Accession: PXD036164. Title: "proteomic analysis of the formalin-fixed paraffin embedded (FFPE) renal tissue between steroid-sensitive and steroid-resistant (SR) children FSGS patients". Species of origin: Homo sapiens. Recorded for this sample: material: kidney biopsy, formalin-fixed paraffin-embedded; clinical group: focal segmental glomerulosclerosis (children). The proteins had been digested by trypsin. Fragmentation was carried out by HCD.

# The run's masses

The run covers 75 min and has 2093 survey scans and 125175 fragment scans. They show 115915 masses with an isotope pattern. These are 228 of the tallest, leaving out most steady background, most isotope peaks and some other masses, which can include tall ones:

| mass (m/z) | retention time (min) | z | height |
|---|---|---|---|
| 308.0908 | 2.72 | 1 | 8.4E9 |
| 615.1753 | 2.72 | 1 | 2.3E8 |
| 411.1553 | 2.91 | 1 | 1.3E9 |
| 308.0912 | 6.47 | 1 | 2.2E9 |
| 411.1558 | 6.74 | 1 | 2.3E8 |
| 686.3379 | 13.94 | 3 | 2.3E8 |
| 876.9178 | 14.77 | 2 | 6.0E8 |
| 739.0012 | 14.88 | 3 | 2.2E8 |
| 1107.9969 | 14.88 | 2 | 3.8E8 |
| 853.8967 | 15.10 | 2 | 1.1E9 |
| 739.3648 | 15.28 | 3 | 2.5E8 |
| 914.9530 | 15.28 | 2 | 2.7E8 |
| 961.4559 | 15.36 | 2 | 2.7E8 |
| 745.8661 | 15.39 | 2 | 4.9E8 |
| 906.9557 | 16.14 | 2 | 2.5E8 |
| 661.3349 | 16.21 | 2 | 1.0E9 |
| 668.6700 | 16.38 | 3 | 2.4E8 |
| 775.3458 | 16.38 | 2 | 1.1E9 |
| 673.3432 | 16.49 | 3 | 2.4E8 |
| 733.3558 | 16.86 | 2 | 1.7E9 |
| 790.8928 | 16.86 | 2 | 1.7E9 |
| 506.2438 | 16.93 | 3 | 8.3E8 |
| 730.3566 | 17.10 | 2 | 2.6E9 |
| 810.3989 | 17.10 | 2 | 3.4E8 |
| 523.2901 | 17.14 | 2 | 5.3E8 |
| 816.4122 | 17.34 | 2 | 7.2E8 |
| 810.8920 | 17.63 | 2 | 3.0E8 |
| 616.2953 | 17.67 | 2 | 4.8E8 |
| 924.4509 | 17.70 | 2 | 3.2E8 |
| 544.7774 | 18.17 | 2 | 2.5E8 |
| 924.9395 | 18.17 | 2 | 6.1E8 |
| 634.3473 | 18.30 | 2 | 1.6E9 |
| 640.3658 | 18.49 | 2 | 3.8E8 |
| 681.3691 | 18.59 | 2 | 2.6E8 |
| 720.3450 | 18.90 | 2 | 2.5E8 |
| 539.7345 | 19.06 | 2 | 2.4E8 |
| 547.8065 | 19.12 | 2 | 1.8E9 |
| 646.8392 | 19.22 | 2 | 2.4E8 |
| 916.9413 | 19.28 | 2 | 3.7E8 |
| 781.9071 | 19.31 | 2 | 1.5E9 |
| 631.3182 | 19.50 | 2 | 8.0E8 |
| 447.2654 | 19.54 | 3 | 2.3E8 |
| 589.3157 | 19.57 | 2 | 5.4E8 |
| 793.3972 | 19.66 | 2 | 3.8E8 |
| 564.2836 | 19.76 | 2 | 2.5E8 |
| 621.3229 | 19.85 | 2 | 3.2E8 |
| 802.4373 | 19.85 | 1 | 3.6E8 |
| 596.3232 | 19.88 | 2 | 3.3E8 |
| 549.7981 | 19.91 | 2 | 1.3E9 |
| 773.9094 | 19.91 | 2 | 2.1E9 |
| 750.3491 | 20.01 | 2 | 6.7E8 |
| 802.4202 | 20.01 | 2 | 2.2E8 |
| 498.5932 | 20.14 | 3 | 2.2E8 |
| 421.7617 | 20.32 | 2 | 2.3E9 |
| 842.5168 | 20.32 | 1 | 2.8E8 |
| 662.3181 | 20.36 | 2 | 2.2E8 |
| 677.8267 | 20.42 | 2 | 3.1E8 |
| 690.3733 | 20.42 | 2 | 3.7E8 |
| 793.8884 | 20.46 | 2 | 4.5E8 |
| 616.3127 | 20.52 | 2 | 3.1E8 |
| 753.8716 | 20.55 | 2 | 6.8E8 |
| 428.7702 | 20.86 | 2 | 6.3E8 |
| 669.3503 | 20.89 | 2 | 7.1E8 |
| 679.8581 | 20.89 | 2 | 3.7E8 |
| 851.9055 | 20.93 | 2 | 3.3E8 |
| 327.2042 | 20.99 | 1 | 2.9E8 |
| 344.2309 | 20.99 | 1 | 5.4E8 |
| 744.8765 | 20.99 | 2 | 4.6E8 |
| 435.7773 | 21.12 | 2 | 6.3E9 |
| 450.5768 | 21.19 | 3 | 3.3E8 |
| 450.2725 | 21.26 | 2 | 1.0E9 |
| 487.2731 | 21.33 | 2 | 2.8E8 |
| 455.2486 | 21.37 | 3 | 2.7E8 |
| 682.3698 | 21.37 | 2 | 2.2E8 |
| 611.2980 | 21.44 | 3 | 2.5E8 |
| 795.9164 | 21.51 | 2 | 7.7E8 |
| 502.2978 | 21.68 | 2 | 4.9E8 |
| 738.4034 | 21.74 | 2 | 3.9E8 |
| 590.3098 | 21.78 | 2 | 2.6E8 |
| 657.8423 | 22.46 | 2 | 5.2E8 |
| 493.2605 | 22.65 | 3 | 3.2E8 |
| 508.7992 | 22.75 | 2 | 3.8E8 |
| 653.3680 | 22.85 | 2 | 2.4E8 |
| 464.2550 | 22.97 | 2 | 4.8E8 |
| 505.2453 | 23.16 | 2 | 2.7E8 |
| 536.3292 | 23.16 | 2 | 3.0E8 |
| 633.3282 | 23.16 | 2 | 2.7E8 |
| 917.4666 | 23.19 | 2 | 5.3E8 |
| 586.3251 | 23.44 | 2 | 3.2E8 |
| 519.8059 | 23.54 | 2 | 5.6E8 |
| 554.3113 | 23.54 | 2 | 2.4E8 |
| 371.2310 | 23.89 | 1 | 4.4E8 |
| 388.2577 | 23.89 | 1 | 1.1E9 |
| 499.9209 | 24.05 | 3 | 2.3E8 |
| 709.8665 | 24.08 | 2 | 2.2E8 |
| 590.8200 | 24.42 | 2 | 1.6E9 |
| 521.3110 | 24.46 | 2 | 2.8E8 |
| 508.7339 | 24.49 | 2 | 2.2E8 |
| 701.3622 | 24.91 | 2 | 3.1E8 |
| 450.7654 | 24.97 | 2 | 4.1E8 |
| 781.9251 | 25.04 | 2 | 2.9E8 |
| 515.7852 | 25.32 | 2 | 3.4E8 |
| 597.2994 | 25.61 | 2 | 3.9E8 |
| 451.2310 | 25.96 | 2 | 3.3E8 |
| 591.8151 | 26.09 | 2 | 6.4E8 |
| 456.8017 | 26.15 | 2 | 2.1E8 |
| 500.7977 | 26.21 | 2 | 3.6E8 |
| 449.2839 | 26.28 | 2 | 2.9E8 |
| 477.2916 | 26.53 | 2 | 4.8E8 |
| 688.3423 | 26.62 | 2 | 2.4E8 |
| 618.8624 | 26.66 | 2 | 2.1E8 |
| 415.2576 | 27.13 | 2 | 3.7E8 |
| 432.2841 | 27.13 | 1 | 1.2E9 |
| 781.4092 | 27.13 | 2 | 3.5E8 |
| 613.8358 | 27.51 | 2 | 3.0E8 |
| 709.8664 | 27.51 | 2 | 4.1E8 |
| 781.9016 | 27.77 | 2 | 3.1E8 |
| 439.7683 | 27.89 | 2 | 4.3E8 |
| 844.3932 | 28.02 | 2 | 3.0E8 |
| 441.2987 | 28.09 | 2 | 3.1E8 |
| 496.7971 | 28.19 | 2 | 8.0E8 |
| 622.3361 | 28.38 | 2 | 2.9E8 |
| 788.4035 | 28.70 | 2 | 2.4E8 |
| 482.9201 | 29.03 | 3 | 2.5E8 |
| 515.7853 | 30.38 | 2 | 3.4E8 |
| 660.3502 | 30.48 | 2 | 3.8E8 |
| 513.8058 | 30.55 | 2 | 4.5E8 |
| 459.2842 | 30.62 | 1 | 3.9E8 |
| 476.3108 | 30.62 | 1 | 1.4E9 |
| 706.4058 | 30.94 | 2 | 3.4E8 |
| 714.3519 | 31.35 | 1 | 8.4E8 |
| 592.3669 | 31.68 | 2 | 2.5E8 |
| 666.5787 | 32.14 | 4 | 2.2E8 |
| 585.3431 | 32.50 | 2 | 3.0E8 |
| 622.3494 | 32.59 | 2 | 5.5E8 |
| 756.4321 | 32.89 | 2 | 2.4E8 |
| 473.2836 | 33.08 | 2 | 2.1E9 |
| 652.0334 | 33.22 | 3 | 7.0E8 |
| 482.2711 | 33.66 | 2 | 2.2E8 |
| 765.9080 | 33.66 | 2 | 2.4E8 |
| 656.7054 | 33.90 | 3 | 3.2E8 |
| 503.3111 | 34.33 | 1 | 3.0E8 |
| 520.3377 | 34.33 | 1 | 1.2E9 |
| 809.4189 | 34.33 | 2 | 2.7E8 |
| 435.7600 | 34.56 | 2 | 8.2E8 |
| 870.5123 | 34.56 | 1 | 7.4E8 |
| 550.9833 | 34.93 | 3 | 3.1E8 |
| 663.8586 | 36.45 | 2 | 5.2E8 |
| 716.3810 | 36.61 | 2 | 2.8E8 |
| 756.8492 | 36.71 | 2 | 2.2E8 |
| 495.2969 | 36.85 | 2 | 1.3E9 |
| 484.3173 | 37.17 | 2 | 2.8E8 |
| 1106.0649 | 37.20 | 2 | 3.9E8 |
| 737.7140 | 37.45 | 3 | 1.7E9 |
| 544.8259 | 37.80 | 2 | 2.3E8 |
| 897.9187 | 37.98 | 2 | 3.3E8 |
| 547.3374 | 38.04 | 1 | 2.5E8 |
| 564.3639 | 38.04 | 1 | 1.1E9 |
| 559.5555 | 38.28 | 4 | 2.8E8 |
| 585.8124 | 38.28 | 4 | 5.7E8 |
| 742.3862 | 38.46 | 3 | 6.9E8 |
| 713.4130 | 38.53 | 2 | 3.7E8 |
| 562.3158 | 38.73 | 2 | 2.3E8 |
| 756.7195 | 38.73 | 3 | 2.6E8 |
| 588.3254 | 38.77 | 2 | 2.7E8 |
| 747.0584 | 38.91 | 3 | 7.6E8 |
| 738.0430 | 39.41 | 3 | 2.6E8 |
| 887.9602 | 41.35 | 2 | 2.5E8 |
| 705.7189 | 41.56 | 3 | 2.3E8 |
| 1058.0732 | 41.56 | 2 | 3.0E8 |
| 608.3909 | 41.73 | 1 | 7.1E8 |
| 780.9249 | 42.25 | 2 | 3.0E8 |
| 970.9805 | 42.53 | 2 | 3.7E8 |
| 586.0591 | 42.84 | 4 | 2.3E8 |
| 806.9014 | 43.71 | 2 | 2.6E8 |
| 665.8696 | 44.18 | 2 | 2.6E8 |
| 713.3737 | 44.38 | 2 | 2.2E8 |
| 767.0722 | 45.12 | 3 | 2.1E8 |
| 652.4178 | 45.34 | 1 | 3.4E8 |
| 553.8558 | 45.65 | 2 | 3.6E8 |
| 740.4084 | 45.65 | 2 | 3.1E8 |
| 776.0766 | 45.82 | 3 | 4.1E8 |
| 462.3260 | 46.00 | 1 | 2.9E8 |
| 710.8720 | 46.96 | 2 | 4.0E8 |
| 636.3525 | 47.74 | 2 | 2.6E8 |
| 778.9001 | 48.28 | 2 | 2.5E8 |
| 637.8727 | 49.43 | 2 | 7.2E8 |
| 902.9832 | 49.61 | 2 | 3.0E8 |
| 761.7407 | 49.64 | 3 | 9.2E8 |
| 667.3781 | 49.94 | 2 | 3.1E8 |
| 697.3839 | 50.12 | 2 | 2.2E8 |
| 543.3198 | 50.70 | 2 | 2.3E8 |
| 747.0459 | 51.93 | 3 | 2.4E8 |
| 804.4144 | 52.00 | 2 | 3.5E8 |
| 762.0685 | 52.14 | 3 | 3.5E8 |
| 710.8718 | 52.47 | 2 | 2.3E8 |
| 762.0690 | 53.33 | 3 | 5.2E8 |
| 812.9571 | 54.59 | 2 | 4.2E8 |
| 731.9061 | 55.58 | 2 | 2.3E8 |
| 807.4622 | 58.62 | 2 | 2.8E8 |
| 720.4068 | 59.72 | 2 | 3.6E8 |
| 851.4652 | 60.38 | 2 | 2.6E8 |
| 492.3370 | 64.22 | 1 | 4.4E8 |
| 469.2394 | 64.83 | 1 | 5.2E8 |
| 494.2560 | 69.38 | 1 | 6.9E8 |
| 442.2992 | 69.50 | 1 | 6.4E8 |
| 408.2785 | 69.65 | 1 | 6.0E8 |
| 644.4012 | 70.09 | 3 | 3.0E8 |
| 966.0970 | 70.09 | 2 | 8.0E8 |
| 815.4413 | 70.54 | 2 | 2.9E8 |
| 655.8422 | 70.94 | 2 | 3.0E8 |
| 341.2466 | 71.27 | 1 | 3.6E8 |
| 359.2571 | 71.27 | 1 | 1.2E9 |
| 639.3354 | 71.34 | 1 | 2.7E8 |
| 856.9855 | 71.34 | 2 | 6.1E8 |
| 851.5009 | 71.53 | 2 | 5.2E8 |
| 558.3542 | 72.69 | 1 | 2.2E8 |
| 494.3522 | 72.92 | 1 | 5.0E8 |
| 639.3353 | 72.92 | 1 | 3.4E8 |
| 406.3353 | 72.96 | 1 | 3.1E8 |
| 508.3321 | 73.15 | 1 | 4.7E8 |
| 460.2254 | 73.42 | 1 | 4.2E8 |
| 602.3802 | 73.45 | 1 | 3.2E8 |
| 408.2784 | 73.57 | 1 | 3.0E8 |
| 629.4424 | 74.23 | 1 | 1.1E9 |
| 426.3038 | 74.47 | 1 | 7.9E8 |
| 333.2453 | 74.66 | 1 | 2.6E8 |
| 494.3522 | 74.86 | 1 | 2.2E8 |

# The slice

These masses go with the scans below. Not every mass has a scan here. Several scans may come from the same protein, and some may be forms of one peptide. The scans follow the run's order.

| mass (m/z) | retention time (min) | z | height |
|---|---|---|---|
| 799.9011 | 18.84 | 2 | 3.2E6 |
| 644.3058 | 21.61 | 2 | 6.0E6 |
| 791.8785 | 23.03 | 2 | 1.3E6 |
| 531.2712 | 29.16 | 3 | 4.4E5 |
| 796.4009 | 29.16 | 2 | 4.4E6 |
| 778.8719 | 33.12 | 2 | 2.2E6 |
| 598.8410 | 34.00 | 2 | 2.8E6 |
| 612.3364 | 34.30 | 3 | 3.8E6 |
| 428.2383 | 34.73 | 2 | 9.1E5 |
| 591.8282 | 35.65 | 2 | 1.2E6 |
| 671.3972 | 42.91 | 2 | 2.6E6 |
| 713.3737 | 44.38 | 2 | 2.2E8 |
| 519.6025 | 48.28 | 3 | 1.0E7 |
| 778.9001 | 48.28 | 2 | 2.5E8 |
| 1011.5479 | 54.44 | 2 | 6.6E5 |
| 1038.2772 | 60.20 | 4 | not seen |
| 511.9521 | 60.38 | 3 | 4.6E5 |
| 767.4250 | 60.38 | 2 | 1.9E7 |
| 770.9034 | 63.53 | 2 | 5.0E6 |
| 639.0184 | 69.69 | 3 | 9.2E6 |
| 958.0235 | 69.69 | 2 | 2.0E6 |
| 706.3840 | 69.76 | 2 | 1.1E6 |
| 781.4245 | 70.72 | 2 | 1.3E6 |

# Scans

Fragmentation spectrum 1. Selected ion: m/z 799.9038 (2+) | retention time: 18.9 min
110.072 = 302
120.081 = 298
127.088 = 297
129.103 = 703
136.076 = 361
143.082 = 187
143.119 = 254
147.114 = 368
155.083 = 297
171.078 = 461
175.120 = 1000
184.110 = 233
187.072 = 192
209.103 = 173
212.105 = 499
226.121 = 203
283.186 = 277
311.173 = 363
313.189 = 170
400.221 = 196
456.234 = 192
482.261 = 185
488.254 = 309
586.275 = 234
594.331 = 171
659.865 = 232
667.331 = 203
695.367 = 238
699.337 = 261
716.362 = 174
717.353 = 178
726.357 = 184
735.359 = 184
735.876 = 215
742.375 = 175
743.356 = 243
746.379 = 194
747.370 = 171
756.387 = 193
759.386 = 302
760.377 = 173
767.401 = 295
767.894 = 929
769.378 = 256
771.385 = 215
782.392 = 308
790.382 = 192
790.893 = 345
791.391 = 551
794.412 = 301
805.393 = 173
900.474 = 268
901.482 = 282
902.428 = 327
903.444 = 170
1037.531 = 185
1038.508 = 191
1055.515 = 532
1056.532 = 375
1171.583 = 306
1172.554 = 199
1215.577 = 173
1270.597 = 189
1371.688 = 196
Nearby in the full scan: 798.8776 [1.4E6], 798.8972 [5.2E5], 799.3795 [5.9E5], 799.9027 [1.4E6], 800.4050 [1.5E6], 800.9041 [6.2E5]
Fragment ions: y1 175.120, precursor-NH3++ 791.391, precursor-H2O++ 790.893, immonium H 110.072, y13++ 743.356, y3 456.234, y9-CH4SO 1037.531, y10 1215.577, b3 313.189
Proposed sequence: LAQANGWGVM[+15.9949]VSH[+57.0215]R
Confidence: unlikely
Runners-up: none

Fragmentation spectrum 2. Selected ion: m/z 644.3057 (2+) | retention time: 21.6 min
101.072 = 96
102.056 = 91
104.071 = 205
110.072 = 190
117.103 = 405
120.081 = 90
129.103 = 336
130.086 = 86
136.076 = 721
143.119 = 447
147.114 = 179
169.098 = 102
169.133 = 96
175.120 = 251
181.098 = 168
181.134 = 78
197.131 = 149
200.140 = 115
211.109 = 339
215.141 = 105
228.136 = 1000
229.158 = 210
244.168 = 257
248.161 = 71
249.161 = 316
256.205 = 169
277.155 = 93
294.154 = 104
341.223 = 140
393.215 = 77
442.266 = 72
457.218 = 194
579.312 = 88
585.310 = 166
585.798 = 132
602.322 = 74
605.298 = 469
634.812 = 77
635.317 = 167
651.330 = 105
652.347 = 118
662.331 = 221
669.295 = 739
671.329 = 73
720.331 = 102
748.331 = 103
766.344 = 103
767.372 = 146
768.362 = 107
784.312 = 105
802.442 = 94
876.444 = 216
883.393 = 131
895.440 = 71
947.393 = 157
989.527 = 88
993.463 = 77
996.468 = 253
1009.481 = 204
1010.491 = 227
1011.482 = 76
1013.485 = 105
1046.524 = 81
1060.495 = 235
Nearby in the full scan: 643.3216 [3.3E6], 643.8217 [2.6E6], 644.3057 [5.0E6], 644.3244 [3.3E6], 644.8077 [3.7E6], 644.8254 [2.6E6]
Fragment ions: b2 228.136, y5 669.295, immonium Y 136.076, y5-CH4SO 605.298, b2-NH3 211.109, y1-H2O 129.103, y8 1060.495, y3 457.218, y1 147.114, y7 947.393, b3 341.223, y7-CH4SO 883.393, a2 200.140, y6 784.312, y2 294.154, y6-CH4SO 720.331, immonium Q 101.072, y1-NH3 130.086, y3-CH4SO 393.215
Proposed sequence: VQLYDPDYM[+15.9949]K
Confidence: confident
Runners-up: none

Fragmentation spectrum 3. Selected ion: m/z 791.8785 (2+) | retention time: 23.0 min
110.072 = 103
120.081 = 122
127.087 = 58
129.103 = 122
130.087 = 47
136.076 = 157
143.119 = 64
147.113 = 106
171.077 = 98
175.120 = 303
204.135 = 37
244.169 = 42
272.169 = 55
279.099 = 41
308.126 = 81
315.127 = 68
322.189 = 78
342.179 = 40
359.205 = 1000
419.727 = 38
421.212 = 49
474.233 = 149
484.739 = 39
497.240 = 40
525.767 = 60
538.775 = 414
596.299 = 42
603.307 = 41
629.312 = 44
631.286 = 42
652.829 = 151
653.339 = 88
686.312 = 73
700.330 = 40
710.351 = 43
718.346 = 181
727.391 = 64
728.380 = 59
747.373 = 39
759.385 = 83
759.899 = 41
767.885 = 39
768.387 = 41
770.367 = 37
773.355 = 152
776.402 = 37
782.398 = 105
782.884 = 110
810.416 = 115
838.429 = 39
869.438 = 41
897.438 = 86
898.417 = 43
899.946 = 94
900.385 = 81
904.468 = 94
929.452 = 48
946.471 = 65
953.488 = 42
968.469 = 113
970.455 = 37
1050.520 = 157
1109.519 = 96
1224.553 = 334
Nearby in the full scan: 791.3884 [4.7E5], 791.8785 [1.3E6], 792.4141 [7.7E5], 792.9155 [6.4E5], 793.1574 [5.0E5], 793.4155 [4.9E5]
Fragment ions: y3 359.205, y9++ 538.775, b10 1224.553, y1 175.120, immonium Y 136.076, y7 773.355, y11++ 652.829, y4 474.233, immonium F 120.081, b6 810.416, b9 1109.519, b7 897.438, y6 686.312, y12++ 710.351, int K[+28.0313]S 244.169, b2 279.099, y3-NH3 342.179
Proposed sequence: YDLDFK[+28.0313]SPDDPSR
Confidence: probable
Runners-up: none

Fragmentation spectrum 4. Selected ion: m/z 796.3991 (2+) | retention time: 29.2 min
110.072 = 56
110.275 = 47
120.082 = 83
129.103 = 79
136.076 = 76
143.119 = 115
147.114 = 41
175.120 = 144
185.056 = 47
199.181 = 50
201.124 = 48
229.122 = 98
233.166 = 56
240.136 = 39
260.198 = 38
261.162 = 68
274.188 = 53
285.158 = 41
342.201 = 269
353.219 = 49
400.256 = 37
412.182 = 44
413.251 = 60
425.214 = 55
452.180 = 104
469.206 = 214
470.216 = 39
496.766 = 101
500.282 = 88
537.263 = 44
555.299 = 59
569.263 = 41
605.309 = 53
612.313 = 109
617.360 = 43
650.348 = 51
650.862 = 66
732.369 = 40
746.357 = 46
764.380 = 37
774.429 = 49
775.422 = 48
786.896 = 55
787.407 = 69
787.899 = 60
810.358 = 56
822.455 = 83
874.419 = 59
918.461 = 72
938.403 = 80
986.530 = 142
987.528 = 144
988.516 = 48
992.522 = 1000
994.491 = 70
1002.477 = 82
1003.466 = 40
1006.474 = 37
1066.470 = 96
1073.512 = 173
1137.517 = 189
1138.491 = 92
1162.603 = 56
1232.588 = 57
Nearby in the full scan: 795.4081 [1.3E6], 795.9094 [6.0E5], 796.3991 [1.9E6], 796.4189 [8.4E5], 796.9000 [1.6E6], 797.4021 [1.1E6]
Fragment ions: b3 342.201, y9 1137.517, y9-CH4SO 1073.512, y1 175.120, b2 229.122, y8 1066.470, y4 500.282, y8-CH4SO 1002.477, y7 938.403, y10-H2O 1232.588, y6 810.358, y2 274.188, a2 201.124, y6-CH4SO 746.357, y9++ 569.263
Proposed sequence: LDLIAQQM[+15.9949]M[+31.9898]PEVR
Confidence: probable
Runners-up: none

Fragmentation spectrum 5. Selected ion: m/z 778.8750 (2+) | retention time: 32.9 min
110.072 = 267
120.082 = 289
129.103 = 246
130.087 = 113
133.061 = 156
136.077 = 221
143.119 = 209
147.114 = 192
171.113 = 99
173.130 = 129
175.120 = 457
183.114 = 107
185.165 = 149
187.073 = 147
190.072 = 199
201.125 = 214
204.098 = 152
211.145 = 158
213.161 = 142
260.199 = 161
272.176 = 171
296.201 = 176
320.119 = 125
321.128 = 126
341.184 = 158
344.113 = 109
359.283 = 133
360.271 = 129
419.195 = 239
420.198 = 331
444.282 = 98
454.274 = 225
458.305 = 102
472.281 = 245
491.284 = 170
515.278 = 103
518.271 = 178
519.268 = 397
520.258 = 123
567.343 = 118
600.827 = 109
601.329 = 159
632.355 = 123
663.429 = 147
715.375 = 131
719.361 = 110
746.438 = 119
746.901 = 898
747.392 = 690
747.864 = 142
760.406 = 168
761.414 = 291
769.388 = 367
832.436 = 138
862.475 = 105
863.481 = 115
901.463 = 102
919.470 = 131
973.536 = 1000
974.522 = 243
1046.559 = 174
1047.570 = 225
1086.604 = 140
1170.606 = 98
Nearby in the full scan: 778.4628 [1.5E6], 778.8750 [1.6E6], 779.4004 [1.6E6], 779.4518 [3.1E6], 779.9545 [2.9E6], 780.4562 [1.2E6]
Fragment ions: immonium Y 136.077, b2 201.125, b3-H2O 296.201, y1 133.061, y2 204.098, y2-NH3 187.073, b9 919.470, b7-H2O 715.375, a2 173.130, b2-H2O 183.114
Proposed sequence: VTIAQGYDALSSM[+15.9949]AN
Confidence: possible
Runners-up: none

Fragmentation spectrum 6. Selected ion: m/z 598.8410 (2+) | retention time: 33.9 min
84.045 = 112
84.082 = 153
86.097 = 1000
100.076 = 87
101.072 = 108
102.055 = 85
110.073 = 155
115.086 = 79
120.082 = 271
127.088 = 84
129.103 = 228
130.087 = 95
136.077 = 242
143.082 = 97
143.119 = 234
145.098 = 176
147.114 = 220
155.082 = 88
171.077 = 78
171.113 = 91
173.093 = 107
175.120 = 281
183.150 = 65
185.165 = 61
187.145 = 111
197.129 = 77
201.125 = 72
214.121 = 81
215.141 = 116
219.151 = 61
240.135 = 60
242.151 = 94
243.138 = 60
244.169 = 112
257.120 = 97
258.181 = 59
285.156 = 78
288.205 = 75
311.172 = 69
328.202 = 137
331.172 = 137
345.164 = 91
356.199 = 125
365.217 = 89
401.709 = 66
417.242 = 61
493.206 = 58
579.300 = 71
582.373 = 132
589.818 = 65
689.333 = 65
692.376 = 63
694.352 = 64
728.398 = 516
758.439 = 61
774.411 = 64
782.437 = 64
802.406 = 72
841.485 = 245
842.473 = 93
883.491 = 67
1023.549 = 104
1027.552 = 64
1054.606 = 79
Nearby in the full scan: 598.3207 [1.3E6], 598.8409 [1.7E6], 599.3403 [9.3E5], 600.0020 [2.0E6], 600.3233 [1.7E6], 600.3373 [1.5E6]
Fragment ions: immonium L/I 86.097, y6 728.398, y1 175.120, y7 841.485, a5 328.202, b5 356.199, immonium E-H2O 84.045, b2 143.082, b4 257.120, immonium E 102.055, int GGV 214.121, y10 1054.606, a2 115.086, int AGGV 285.156, y3 417.242
Proposed sequence: AAGGVLPVDLER
Confidence: confident
Runners-up: none

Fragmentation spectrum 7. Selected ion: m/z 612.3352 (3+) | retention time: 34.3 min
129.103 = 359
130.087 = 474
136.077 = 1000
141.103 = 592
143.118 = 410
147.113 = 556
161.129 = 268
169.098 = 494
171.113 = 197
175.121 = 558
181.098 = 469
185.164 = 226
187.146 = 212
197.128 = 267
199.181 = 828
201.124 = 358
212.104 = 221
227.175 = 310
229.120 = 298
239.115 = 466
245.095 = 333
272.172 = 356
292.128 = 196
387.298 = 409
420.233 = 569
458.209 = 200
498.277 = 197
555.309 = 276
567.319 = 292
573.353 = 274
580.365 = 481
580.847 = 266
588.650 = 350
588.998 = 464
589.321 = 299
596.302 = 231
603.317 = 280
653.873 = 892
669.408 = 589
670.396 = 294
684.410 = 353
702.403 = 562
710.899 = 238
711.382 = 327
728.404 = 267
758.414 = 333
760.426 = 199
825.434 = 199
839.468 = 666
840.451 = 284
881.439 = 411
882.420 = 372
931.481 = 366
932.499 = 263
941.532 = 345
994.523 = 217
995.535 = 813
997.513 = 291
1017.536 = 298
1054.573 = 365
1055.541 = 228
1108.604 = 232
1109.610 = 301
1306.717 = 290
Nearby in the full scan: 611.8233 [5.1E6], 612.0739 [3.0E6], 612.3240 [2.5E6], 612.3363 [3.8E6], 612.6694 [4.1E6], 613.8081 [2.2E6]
Fragment ions: no assignments
Proposed sequence: no reliable match

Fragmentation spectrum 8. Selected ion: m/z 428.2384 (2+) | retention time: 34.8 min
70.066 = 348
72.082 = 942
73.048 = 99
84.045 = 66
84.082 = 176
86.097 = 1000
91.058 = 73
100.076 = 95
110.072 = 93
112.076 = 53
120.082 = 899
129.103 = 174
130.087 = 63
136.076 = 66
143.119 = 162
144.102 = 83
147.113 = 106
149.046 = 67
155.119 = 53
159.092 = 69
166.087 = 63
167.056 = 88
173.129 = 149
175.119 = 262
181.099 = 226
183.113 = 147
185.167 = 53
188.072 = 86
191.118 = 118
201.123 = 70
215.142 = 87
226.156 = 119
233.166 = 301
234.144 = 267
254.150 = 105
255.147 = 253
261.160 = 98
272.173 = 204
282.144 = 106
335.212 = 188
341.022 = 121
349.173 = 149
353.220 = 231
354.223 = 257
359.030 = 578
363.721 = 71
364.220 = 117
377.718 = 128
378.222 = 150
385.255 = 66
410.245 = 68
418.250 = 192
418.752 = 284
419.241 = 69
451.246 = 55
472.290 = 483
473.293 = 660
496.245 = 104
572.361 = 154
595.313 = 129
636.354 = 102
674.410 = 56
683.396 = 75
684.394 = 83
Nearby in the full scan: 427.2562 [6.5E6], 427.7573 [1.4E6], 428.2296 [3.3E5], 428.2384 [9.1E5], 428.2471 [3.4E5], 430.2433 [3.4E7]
Fragment ions: immonium L/I 86.097, immonium V 72.082, immonium F 120.082, a2 233.166, y2 234.144, immonium K-NH3 84.082, y1-H2O 129.103, y3 349.173, y5 595.313, y1 147.113, y4 496.245, b2 261.160, y1-NH3 130.087
Proposed sequence: FLVFN[+0.9840]SK
Confidence: likely
Runners-up: none

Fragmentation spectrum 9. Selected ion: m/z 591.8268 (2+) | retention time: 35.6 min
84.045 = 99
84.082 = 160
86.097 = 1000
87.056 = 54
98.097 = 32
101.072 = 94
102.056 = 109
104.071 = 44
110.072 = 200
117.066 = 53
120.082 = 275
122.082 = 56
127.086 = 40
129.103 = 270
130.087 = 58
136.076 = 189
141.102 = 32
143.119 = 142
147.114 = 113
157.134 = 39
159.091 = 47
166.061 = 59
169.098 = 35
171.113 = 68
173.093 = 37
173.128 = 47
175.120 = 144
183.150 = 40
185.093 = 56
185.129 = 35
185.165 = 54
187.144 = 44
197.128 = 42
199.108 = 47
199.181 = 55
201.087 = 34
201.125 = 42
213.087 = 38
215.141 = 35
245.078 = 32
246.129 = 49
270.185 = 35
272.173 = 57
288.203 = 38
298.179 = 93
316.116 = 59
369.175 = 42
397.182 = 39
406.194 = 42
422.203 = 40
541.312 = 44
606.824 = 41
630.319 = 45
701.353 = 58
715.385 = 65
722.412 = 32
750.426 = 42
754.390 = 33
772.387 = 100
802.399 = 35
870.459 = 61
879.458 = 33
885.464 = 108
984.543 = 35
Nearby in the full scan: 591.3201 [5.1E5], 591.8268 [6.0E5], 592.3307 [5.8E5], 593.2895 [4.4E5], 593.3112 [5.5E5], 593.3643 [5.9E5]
Fragment ions: immonium L/I 86.097, immonium F 120.082, immonium H 110.072, y1 175.120, y8 885.464, y7 772.387, b3 298.179, a2 171.113, y6 701.353, immonium N 87.056, b2 199.108, y5 630.319, int LA-CO 157.134, y9 984.543, a3 270.185, int LA 185.129
Proposed sequence: [+27.9949]-AVVLAANHFGR
Confidence: possible
Runners-up: none

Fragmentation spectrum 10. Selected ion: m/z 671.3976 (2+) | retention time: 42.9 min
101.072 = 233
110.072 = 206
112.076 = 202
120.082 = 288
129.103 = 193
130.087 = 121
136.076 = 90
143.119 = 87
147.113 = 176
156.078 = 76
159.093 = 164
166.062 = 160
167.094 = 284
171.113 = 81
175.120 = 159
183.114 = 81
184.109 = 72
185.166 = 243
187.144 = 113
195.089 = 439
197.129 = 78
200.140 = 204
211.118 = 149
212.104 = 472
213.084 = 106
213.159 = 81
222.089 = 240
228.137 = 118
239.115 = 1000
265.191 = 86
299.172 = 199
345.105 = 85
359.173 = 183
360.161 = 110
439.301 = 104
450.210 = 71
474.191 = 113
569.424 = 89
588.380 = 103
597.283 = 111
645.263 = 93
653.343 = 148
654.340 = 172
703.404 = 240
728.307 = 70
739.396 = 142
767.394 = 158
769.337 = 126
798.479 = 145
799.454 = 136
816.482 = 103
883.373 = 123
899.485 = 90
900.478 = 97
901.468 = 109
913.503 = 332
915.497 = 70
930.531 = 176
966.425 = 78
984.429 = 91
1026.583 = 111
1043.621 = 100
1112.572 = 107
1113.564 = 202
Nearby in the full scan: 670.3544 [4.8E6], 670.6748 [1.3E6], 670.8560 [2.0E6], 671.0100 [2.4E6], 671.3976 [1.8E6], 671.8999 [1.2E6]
Fragment ions: no assignments
Proposed sequence: no peptide assigned

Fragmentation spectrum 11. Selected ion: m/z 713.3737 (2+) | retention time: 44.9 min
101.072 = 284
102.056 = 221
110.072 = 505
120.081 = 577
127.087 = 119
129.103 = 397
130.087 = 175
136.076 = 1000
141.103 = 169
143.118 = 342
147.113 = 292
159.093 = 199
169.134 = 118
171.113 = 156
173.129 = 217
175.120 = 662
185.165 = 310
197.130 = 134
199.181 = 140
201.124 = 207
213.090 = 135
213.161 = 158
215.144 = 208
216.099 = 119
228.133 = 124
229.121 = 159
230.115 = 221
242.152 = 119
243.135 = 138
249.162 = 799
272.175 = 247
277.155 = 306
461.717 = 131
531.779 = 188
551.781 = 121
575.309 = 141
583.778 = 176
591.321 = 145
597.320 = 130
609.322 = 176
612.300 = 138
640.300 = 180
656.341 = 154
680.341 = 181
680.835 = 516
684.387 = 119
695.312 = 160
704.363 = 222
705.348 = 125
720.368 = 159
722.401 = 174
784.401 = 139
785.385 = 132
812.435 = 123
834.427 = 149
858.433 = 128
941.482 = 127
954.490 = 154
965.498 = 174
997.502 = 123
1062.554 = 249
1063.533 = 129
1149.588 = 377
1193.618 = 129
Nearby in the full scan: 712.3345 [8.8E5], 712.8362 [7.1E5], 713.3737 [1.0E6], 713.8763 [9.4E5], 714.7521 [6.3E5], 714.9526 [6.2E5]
Fragment ions: immonium Y 136.076, a2 249.162, y1-H2O 129.103, y10 1149.588, b2 277.155, y1 147.113, immonium Q 101.072, y9 1062.554, precursor-H2O++ 704.363, y9++ 531.779, int PDQLAD 640.300, y5 609.322, y1-NH3 130.087, y8 965.498, y6 722.401, y5-H2O 591.321
Proposed sequence: YISPDQLADLYK
Confidence: confident
Runners-up: none

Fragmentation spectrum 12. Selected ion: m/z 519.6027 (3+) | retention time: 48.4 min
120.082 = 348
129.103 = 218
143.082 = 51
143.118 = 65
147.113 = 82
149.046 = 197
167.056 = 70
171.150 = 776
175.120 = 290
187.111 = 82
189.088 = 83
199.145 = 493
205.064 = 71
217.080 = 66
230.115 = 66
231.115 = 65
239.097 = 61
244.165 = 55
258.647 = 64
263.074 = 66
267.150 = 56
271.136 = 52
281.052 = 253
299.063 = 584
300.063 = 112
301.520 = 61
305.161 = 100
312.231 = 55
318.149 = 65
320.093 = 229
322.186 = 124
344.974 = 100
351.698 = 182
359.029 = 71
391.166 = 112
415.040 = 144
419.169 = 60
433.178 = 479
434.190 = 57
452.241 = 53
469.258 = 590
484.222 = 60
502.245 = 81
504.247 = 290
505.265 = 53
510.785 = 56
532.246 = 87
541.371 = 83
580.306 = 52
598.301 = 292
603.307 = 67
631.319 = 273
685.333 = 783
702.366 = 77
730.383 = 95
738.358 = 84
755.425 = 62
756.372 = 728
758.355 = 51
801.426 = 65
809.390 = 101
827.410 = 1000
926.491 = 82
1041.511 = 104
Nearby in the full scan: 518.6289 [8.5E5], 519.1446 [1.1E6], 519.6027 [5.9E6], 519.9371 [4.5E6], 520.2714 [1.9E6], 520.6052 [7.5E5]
Fragment ions: y7 827.410, y5 685.333, a2 171.150, y6 756.372, y3 469.258, b2 199.145, int IGM[+15.9949]D 433.178, immonium F 120.082, y4 598.301, y1 175.120, b6 631.319, int GM[+15.9949]D 320.093, y2 322.186, y9 1041.511, y2-NH3 305.161, b7 730.383, y6-H2O 738.358, int GM[+15.9949] 205.064, int AAS 230.115, int IGM[+15.9949] 318.149, b8 801.426, b3 312.231, int AA 143.082
Proposed sequence: VVIGM[+15.9949]DVAASEFFR
Confidence: confident
Runners-up: none

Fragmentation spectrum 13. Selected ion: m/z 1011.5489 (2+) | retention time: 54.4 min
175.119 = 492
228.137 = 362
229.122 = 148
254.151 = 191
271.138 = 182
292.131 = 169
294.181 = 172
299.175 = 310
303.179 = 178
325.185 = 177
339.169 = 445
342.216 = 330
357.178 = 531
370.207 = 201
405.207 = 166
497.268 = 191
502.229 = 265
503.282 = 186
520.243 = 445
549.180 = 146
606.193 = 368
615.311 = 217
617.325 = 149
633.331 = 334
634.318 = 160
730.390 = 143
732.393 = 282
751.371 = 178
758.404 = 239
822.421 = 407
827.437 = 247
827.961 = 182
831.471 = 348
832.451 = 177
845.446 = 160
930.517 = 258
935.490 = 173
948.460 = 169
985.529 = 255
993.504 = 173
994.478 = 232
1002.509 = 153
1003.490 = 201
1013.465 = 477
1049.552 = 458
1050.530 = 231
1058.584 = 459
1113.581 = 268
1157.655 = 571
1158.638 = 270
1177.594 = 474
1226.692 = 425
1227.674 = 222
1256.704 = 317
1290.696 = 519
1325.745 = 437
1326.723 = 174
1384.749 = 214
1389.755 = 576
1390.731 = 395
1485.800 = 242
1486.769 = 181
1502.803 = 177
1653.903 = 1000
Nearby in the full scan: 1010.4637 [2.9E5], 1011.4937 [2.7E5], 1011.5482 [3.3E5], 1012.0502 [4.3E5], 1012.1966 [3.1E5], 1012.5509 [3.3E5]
Fragment ions: y12 1389.755, b3 357.178, y11 1290.696, y1 175.119, y10 1177.594, y9 1049.552, b3-H2O 339.169, b4 520.243, y11-CH4SO 1226.692, y7 822.421, b5 633.331, int NIA 299.175, b6 732.393, b4-H2O 502.229, y13-NH3 1485.800, b5-H2O 615.311, y2 303.179, y6 751.371, y8 935.490, b2 229.122
Proposed sequence: EVQYIVLQNIATM[+15.9949]SIQR
Confidence: confident
Runners-up: none

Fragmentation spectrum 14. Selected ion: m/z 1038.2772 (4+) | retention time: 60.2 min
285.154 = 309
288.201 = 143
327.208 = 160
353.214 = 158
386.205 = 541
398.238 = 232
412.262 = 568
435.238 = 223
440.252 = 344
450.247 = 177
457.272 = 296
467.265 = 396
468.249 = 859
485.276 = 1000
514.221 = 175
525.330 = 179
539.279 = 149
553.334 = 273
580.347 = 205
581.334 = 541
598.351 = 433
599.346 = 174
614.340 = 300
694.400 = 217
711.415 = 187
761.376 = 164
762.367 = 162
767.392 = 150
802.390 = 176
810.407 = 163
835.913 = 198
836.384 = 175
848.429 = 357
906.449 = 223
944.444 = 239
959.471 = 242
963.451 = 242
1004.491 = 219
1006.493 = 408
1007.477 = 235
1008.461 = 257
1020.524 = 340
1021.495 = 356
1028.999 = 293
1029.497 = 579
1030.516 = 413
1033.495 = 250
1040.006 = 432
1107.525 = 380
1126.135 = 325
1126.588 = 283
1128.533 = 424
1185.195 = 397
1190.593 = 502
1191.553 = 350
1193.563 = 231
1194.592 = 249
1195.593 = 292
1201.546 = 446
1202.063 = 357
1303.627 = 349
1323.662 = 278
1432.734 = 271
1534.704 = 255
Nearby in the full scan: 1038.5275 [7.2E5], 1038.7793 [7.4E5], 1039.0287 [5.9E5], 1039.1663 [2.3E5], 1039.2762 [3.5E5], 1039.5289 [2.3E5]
Fragment ions: b5 485.276, b5-NH3 468.249, b6-NH3 581.334, b4 386.205, y10 1190.593, b6 598.351, y18-NH3++ 1006.493, b5-H2O 467.265, y7 848.429, int ANV 285.154, y10-CH4SO 1126.588, y12 1432.734, y8 963.451, int LANV 398.238, y3 435.238, y16-NH3++ 906.449, b7-NH3 694.400, b6-H2O 580.347, y14++ 835.913, y13++ 767.392, y2 288.201
Proposed sequence: SLANVILGGYGTTSTAGGKPM[+15.9949]EISGTHTEINLDNAIDM[+15.9949]IR
Confidence: probable
Runners-up: none

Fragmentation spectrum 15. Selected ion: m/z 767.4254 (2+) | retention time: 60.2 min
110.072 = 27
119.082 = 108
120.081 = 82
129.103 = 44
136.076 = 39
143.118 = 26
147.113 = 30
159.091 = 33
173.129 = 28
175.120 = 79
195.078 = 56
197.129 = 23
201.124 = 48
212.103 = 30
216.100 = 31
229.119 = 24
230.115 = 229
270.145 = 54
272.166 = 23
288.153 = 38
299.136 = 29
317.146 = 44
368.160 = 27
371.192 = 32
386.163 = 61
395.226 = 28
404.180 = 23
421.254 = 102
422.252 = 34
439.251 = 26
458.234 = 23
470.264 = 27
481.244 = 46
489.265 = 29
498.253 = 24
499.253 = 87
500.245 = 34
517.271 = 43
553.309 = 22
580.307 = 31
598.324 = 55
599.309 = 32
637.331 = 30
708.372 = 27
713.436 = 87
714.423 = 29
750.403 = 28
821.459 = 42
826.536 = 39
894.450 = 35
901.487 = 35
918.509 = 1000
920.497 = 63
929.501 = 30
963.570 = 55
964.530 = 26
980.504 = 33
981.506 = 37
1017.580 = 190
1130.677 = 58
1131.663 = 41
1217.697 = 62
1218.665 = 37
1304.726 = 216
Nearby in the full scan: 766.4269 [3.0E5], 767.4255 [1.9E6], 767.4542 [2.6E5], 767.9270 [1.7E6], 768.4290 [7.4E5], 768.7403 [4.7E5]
Fragment ions: y8 918.509, b2 230.115, y12 1304.726, y9 1017.580, y3 421.254, b5-H2O 499.253, immonium F 120.081, y1 175.120, y11 1217.697, b4-H2O 386.163, y10 1130.677, b6-H2O 598.324, int SL 201.124, b3 317.146, b5 517.271, y7 821.459, y8-NH3 901.487, b5-NH3 500.245, b6-NH3 599.309, int QS 216.100, y5 637.331, b2-H2O 212.103, b3-H2O 299.136, int SL-CO 173.129, y13-NH3++ 708.372, int VP 197.129, b4 404.180
Proposed sequence: TQSSLVPALTDFVR
Confidence: confident
Runners-up: none

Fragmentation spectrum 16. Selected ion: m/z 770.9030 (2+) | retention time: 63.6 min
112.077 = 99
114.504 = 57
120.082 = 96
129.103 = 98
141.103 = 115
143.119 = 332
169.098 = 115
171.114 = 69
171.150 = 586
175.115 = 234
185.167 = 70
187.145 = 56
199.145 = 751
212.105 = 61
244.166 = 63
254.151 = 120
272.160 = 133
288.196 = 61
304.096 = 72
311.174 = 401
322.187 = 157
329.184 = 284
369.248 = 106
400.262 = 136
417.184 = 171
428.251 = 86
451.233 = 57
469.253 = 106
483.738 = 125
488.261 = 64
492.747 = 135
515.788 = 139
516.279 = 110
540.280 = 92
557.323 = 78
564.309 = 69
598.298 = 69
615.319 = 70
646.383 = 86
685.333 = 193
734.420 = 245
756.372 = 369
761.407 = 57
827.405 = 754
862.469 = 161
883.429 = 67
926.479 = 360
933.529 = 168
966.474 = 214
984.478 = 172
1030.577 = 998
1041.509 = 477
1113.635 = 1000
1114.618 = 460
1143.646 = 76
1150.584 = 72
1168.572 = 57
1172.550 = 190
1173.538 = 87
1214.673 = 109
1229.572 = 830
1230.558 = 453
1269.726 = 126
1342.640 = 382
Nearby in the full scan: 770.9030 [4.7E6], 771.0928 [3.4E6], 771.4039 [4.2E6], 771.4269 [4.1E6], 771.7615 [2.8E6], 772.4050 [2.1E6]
Against scan 12, this peptide measures about 15.99 Da lighter. The peaks in common include that scan's b2, y2, y3, y4, y5, y6, y7 and y9. Shifted by that mass: scan 12's b6 to 615.319.
Fragment ions: y11 1229.572, y7 827.405, b2 199.145, a2 171.150, y9 1041.509, y12 1342.640, y6 756.372, y8 926.479, int VAAS 329.184, y5 685.333, y10 1172.550, int IGMD 417.184, y2 322.187, b4 369.248, y3 469.253, immonium F 120.082, int GMD 304.096, b6 615.319, y4 598.298
Proposed sequence: VVIGMDVAASEFFR
Confidence: confident
Runners-up: none

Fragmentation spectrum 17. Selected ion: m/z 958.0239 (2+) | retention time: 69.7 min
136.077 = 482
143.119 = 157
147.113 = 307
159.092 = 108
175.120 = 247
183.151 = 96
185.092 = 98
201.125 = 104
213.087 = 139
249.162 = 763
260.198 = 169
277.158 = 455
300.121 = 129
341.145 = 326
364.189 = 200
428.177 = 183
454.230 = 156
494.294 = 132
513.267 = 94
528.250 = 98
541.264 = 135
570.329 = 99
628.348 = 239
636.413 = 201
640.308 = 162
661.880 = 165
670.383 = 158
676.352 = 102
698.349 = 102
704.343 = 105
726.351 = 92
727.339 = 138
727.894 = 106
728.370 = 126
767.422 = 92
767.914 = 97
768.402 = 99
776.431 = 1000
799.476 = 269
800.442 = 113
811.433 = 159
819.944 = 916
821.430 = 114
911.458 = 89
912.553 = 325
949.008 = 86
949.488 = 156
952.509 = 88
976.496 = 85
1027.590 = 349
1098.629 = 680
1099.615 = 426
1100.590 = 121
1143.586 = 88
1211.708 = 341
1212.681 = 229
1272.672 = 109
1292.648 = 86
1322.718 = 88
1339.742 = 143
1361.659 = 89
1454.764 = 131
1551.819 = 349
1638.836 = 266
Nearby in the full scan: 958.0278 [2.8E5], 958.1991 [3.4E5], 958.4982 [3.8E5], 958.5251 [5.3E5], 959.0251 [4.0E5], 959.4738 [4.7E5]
Compared with scan 11, this peptide measures about 489.30 Da heavier. Shared peaks include scan 11's b2 and y1. Shifted by that mass, divided by the ion's charge: that scan's y5 to 1098.629 (y9 here), y6 to 1211.708 (y10 here), y9++ to 776.431 (y13++ here).
Fragment ions: y13++ 776.431, y14++ 819.944, a2 249.162, y9 1098.629, immonium Y 136.077, b2 277.158, y8 1027.590, y13 1551.819, y10 1211.708, int PDQ 341.145, y7 912.553, y1 147.113, y6 799.476, b14-NH3 1638.836, y5 636.413, b3 364.189, int SPDQ 428.177, y2 260.198, y11-NH3++ 661.880, y14-NH3++ 811.433, y11++ 670.383, int PDQL 454.230, precursor-NH3++ 949.488, y11 1339.742, int PD 213.087, y4 494.294, y12 1454.764, int SPD 300.121, y12++ 727.894, int IS 201.125, int SP 185.092, y13-NH3++ 767.914, y13-H2O++ 767.422, y11-NH3 1322.718, precursor-H2O++ 949.008
Proposed sequence: YISPDQLADLYK[+14.0157]SFIK
Confidence: probable
Runners-up: none

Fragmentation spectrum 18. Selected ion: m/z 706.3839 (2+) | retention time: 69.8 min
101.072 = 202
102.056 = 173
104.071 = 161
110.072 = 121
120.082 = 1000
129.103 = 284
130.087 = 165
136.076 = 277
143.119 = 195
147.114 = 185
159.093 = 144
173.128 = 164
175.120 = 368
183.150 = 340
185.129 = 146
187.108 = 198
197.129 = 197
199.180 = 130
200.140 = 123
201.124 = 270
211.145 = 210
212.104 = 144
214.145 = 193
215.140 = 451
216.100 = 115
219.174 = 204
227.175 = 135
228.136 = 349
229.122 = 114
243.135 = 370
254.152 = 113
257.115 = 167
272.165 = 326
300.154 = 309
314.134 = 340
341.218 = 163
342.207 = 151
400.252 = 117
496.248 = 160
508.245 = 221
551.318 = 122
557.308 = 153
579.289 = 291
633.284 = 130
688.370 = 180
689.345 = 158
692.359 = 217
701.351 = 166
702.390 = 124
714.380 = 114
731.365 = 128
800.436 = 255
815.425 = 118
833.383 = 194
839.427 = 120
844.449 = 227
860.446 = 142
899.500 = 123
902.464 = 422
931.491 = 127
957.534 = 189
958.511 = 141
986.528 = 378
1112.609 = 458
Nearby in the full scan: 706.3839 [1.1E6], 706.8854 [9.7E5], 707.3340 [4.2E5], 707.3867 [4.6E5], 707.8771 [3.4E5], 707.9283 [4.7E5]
Fragment ions: immonium F 120.082, y10 1112.609, y8 902.464, a3 272.165, b3 300.154, y1-H2O 129.103, immonium Y 136.076, y1 147.114, a1 102.056, y1-NH3 130.087, y5 551.318, y7 815.425, y6 714.380
Proposed sequence: [+27.9949]-TGLPLSTYFSAVK
Confidence: likely
Runners-up: none

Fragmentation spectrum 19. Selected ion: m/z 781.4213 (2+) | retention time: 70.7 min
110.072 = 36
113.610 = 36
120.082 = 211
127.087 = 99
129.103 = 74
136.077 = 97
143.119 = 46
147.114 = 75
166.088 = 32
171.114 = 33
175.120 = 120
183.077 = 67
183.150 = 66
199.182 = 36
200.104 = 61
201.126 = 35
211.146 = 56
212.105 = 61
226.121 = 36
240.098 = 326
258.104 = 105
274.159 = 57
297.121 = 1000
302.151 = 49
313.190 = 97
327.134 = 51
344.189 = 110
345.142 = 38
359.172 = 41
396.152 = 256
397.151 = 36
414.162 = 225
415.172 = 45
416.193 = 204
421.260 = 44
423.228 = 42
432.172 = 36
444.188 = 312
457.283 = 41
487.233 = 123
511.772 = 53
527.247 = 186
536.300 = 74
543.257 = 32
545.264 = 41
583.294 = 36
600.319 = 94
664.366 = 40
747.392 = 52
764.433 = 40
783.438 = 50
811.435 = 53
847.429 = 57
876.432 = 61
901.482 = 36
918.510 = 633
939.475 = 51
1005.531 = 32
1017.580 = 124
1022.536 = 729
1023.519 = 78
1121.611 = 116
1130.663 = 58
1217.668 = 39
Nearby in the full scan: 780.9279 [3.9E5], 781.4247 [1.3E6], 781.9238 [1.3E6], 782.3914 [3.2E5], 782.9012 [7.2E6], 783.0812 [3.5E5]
Compared with scan 15, this peptide measures about 27.99 Da heavier. The peaks in common include scan 15's y1, y3, y8, y9 and y10. Moved by the same mass: that scan's b2 to 258.104, b3 to 345.142, b4 to 432.172, b5 to 545.264.
Fragment ions: y8 918.510, b2-H2O 240.098, b4-H2O 414.162, immonium F 120.082, b5-H2O 527.247, y9 1017.580, y1 175.120, b2 258.104, y10 1130.663, b3-H2O 327.134, y3 421.260, b5 545.264, b3 345.142, b4 432.172, y8-NH3 901.482
Proposed sequence: [+27.9949]-TQSSLVPALTDFVR
Confidence: probable
Runners-up: none

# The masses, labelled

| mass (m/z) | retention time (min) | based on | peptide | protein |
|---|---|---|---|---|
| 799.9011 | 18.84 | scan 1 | LAQANGWGVM[+15.9949]VSH[+57.0215]R (only a guess) | ENO1, if the peptide is right |
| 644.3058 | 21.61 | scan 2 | VQLYDPDYM[+15.9949]K | CYP4A11 (or a close relative) |
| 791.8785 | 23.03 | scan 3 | YDLDFK[+28.0313]SPDDPSR | ENO1 |
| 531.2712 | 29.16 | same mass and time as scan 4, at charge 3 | LDLIAQQM[+15.9949]M[+31.9898]PEVR | ATP6V1E1 |
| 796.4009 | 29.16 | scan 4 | LDLIAQQM[+15.9949]M[+31.9898]PEVR | ATP6V1E1 |
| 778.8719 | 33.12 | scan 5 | VTIAQGYDALSSM[+15.9949]AN (uncertain) | NNT, if the peptide is right |
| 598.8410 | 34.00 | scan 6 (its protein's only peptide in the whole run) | AAGGVLPVDLER | DOCK8-AS1 (rests on one peptide) |
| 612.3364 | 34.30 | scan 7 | no label | - |
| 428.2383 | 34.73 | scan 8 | FLVFN[+0.9840]SK (uncertain) | GK (or a close relative), if the peptide is right |
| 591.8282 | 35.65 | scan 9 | [+27.9949]-AVVLAANHFGR (uncertain) | NNT, if the peptide is right |
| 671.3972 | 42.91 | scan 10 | no label | - |
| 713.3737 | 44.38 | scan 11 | YISPDQLADLYK | ENO1 |
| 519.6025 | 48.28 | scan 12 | VVIGM[+15.9949]DVAASEFFR | ENO1 |
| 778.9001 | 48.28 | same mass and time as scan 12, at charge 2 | VVIGM[+15.9949]DVAASEFFR | ENO1 |
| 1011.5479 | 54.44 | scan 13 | EVQYIVLQNIATM[+15.9949]SIQR | AP3B1 |
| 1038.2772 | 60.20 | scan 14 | SLANVILGGYGTTSTAGGKPM[+15.9949]EISGTHTEINLDNAIDM[+15.9949]IR | NNT |
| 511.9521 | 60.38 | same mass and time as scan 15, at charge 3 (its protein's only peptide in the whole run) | TQSSLVPALTDFVR | CUTA (rests on one peptide) |
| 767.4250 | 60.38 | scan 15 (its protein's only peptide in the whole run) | TQSSLVPALTDFVR | CUTA (rests on one peptide) |
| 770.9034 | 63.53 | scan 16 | VVIGMDVAASEFFR | ENO1 |
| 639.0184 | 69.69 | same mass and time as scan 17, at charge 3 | YISPDQLADLYK[+14.0157]SFIK | ENO1 |
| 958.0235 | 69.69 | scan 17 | YISPDQLADLYK[+14.0157]SFIK | ENO1 |
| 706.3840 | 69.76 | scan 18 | [+27.9949]-TGLPLSTYFSAVK (uncertain) | GK (or a close relative), if the peptide is right |
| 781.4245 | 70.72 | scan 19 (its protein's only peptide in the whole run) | [+27.9949]-TQSSLVPALTDFVR | CUTA (rests on one peptide) |

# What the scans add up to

- Scans 3, 11, 12, 16 and 17: 4 peptides of Alpha-enolase (ENO1, P06733). These scans cover residues 240-253 and 257-285 of its 434 residues. Scan 1 may belong here too.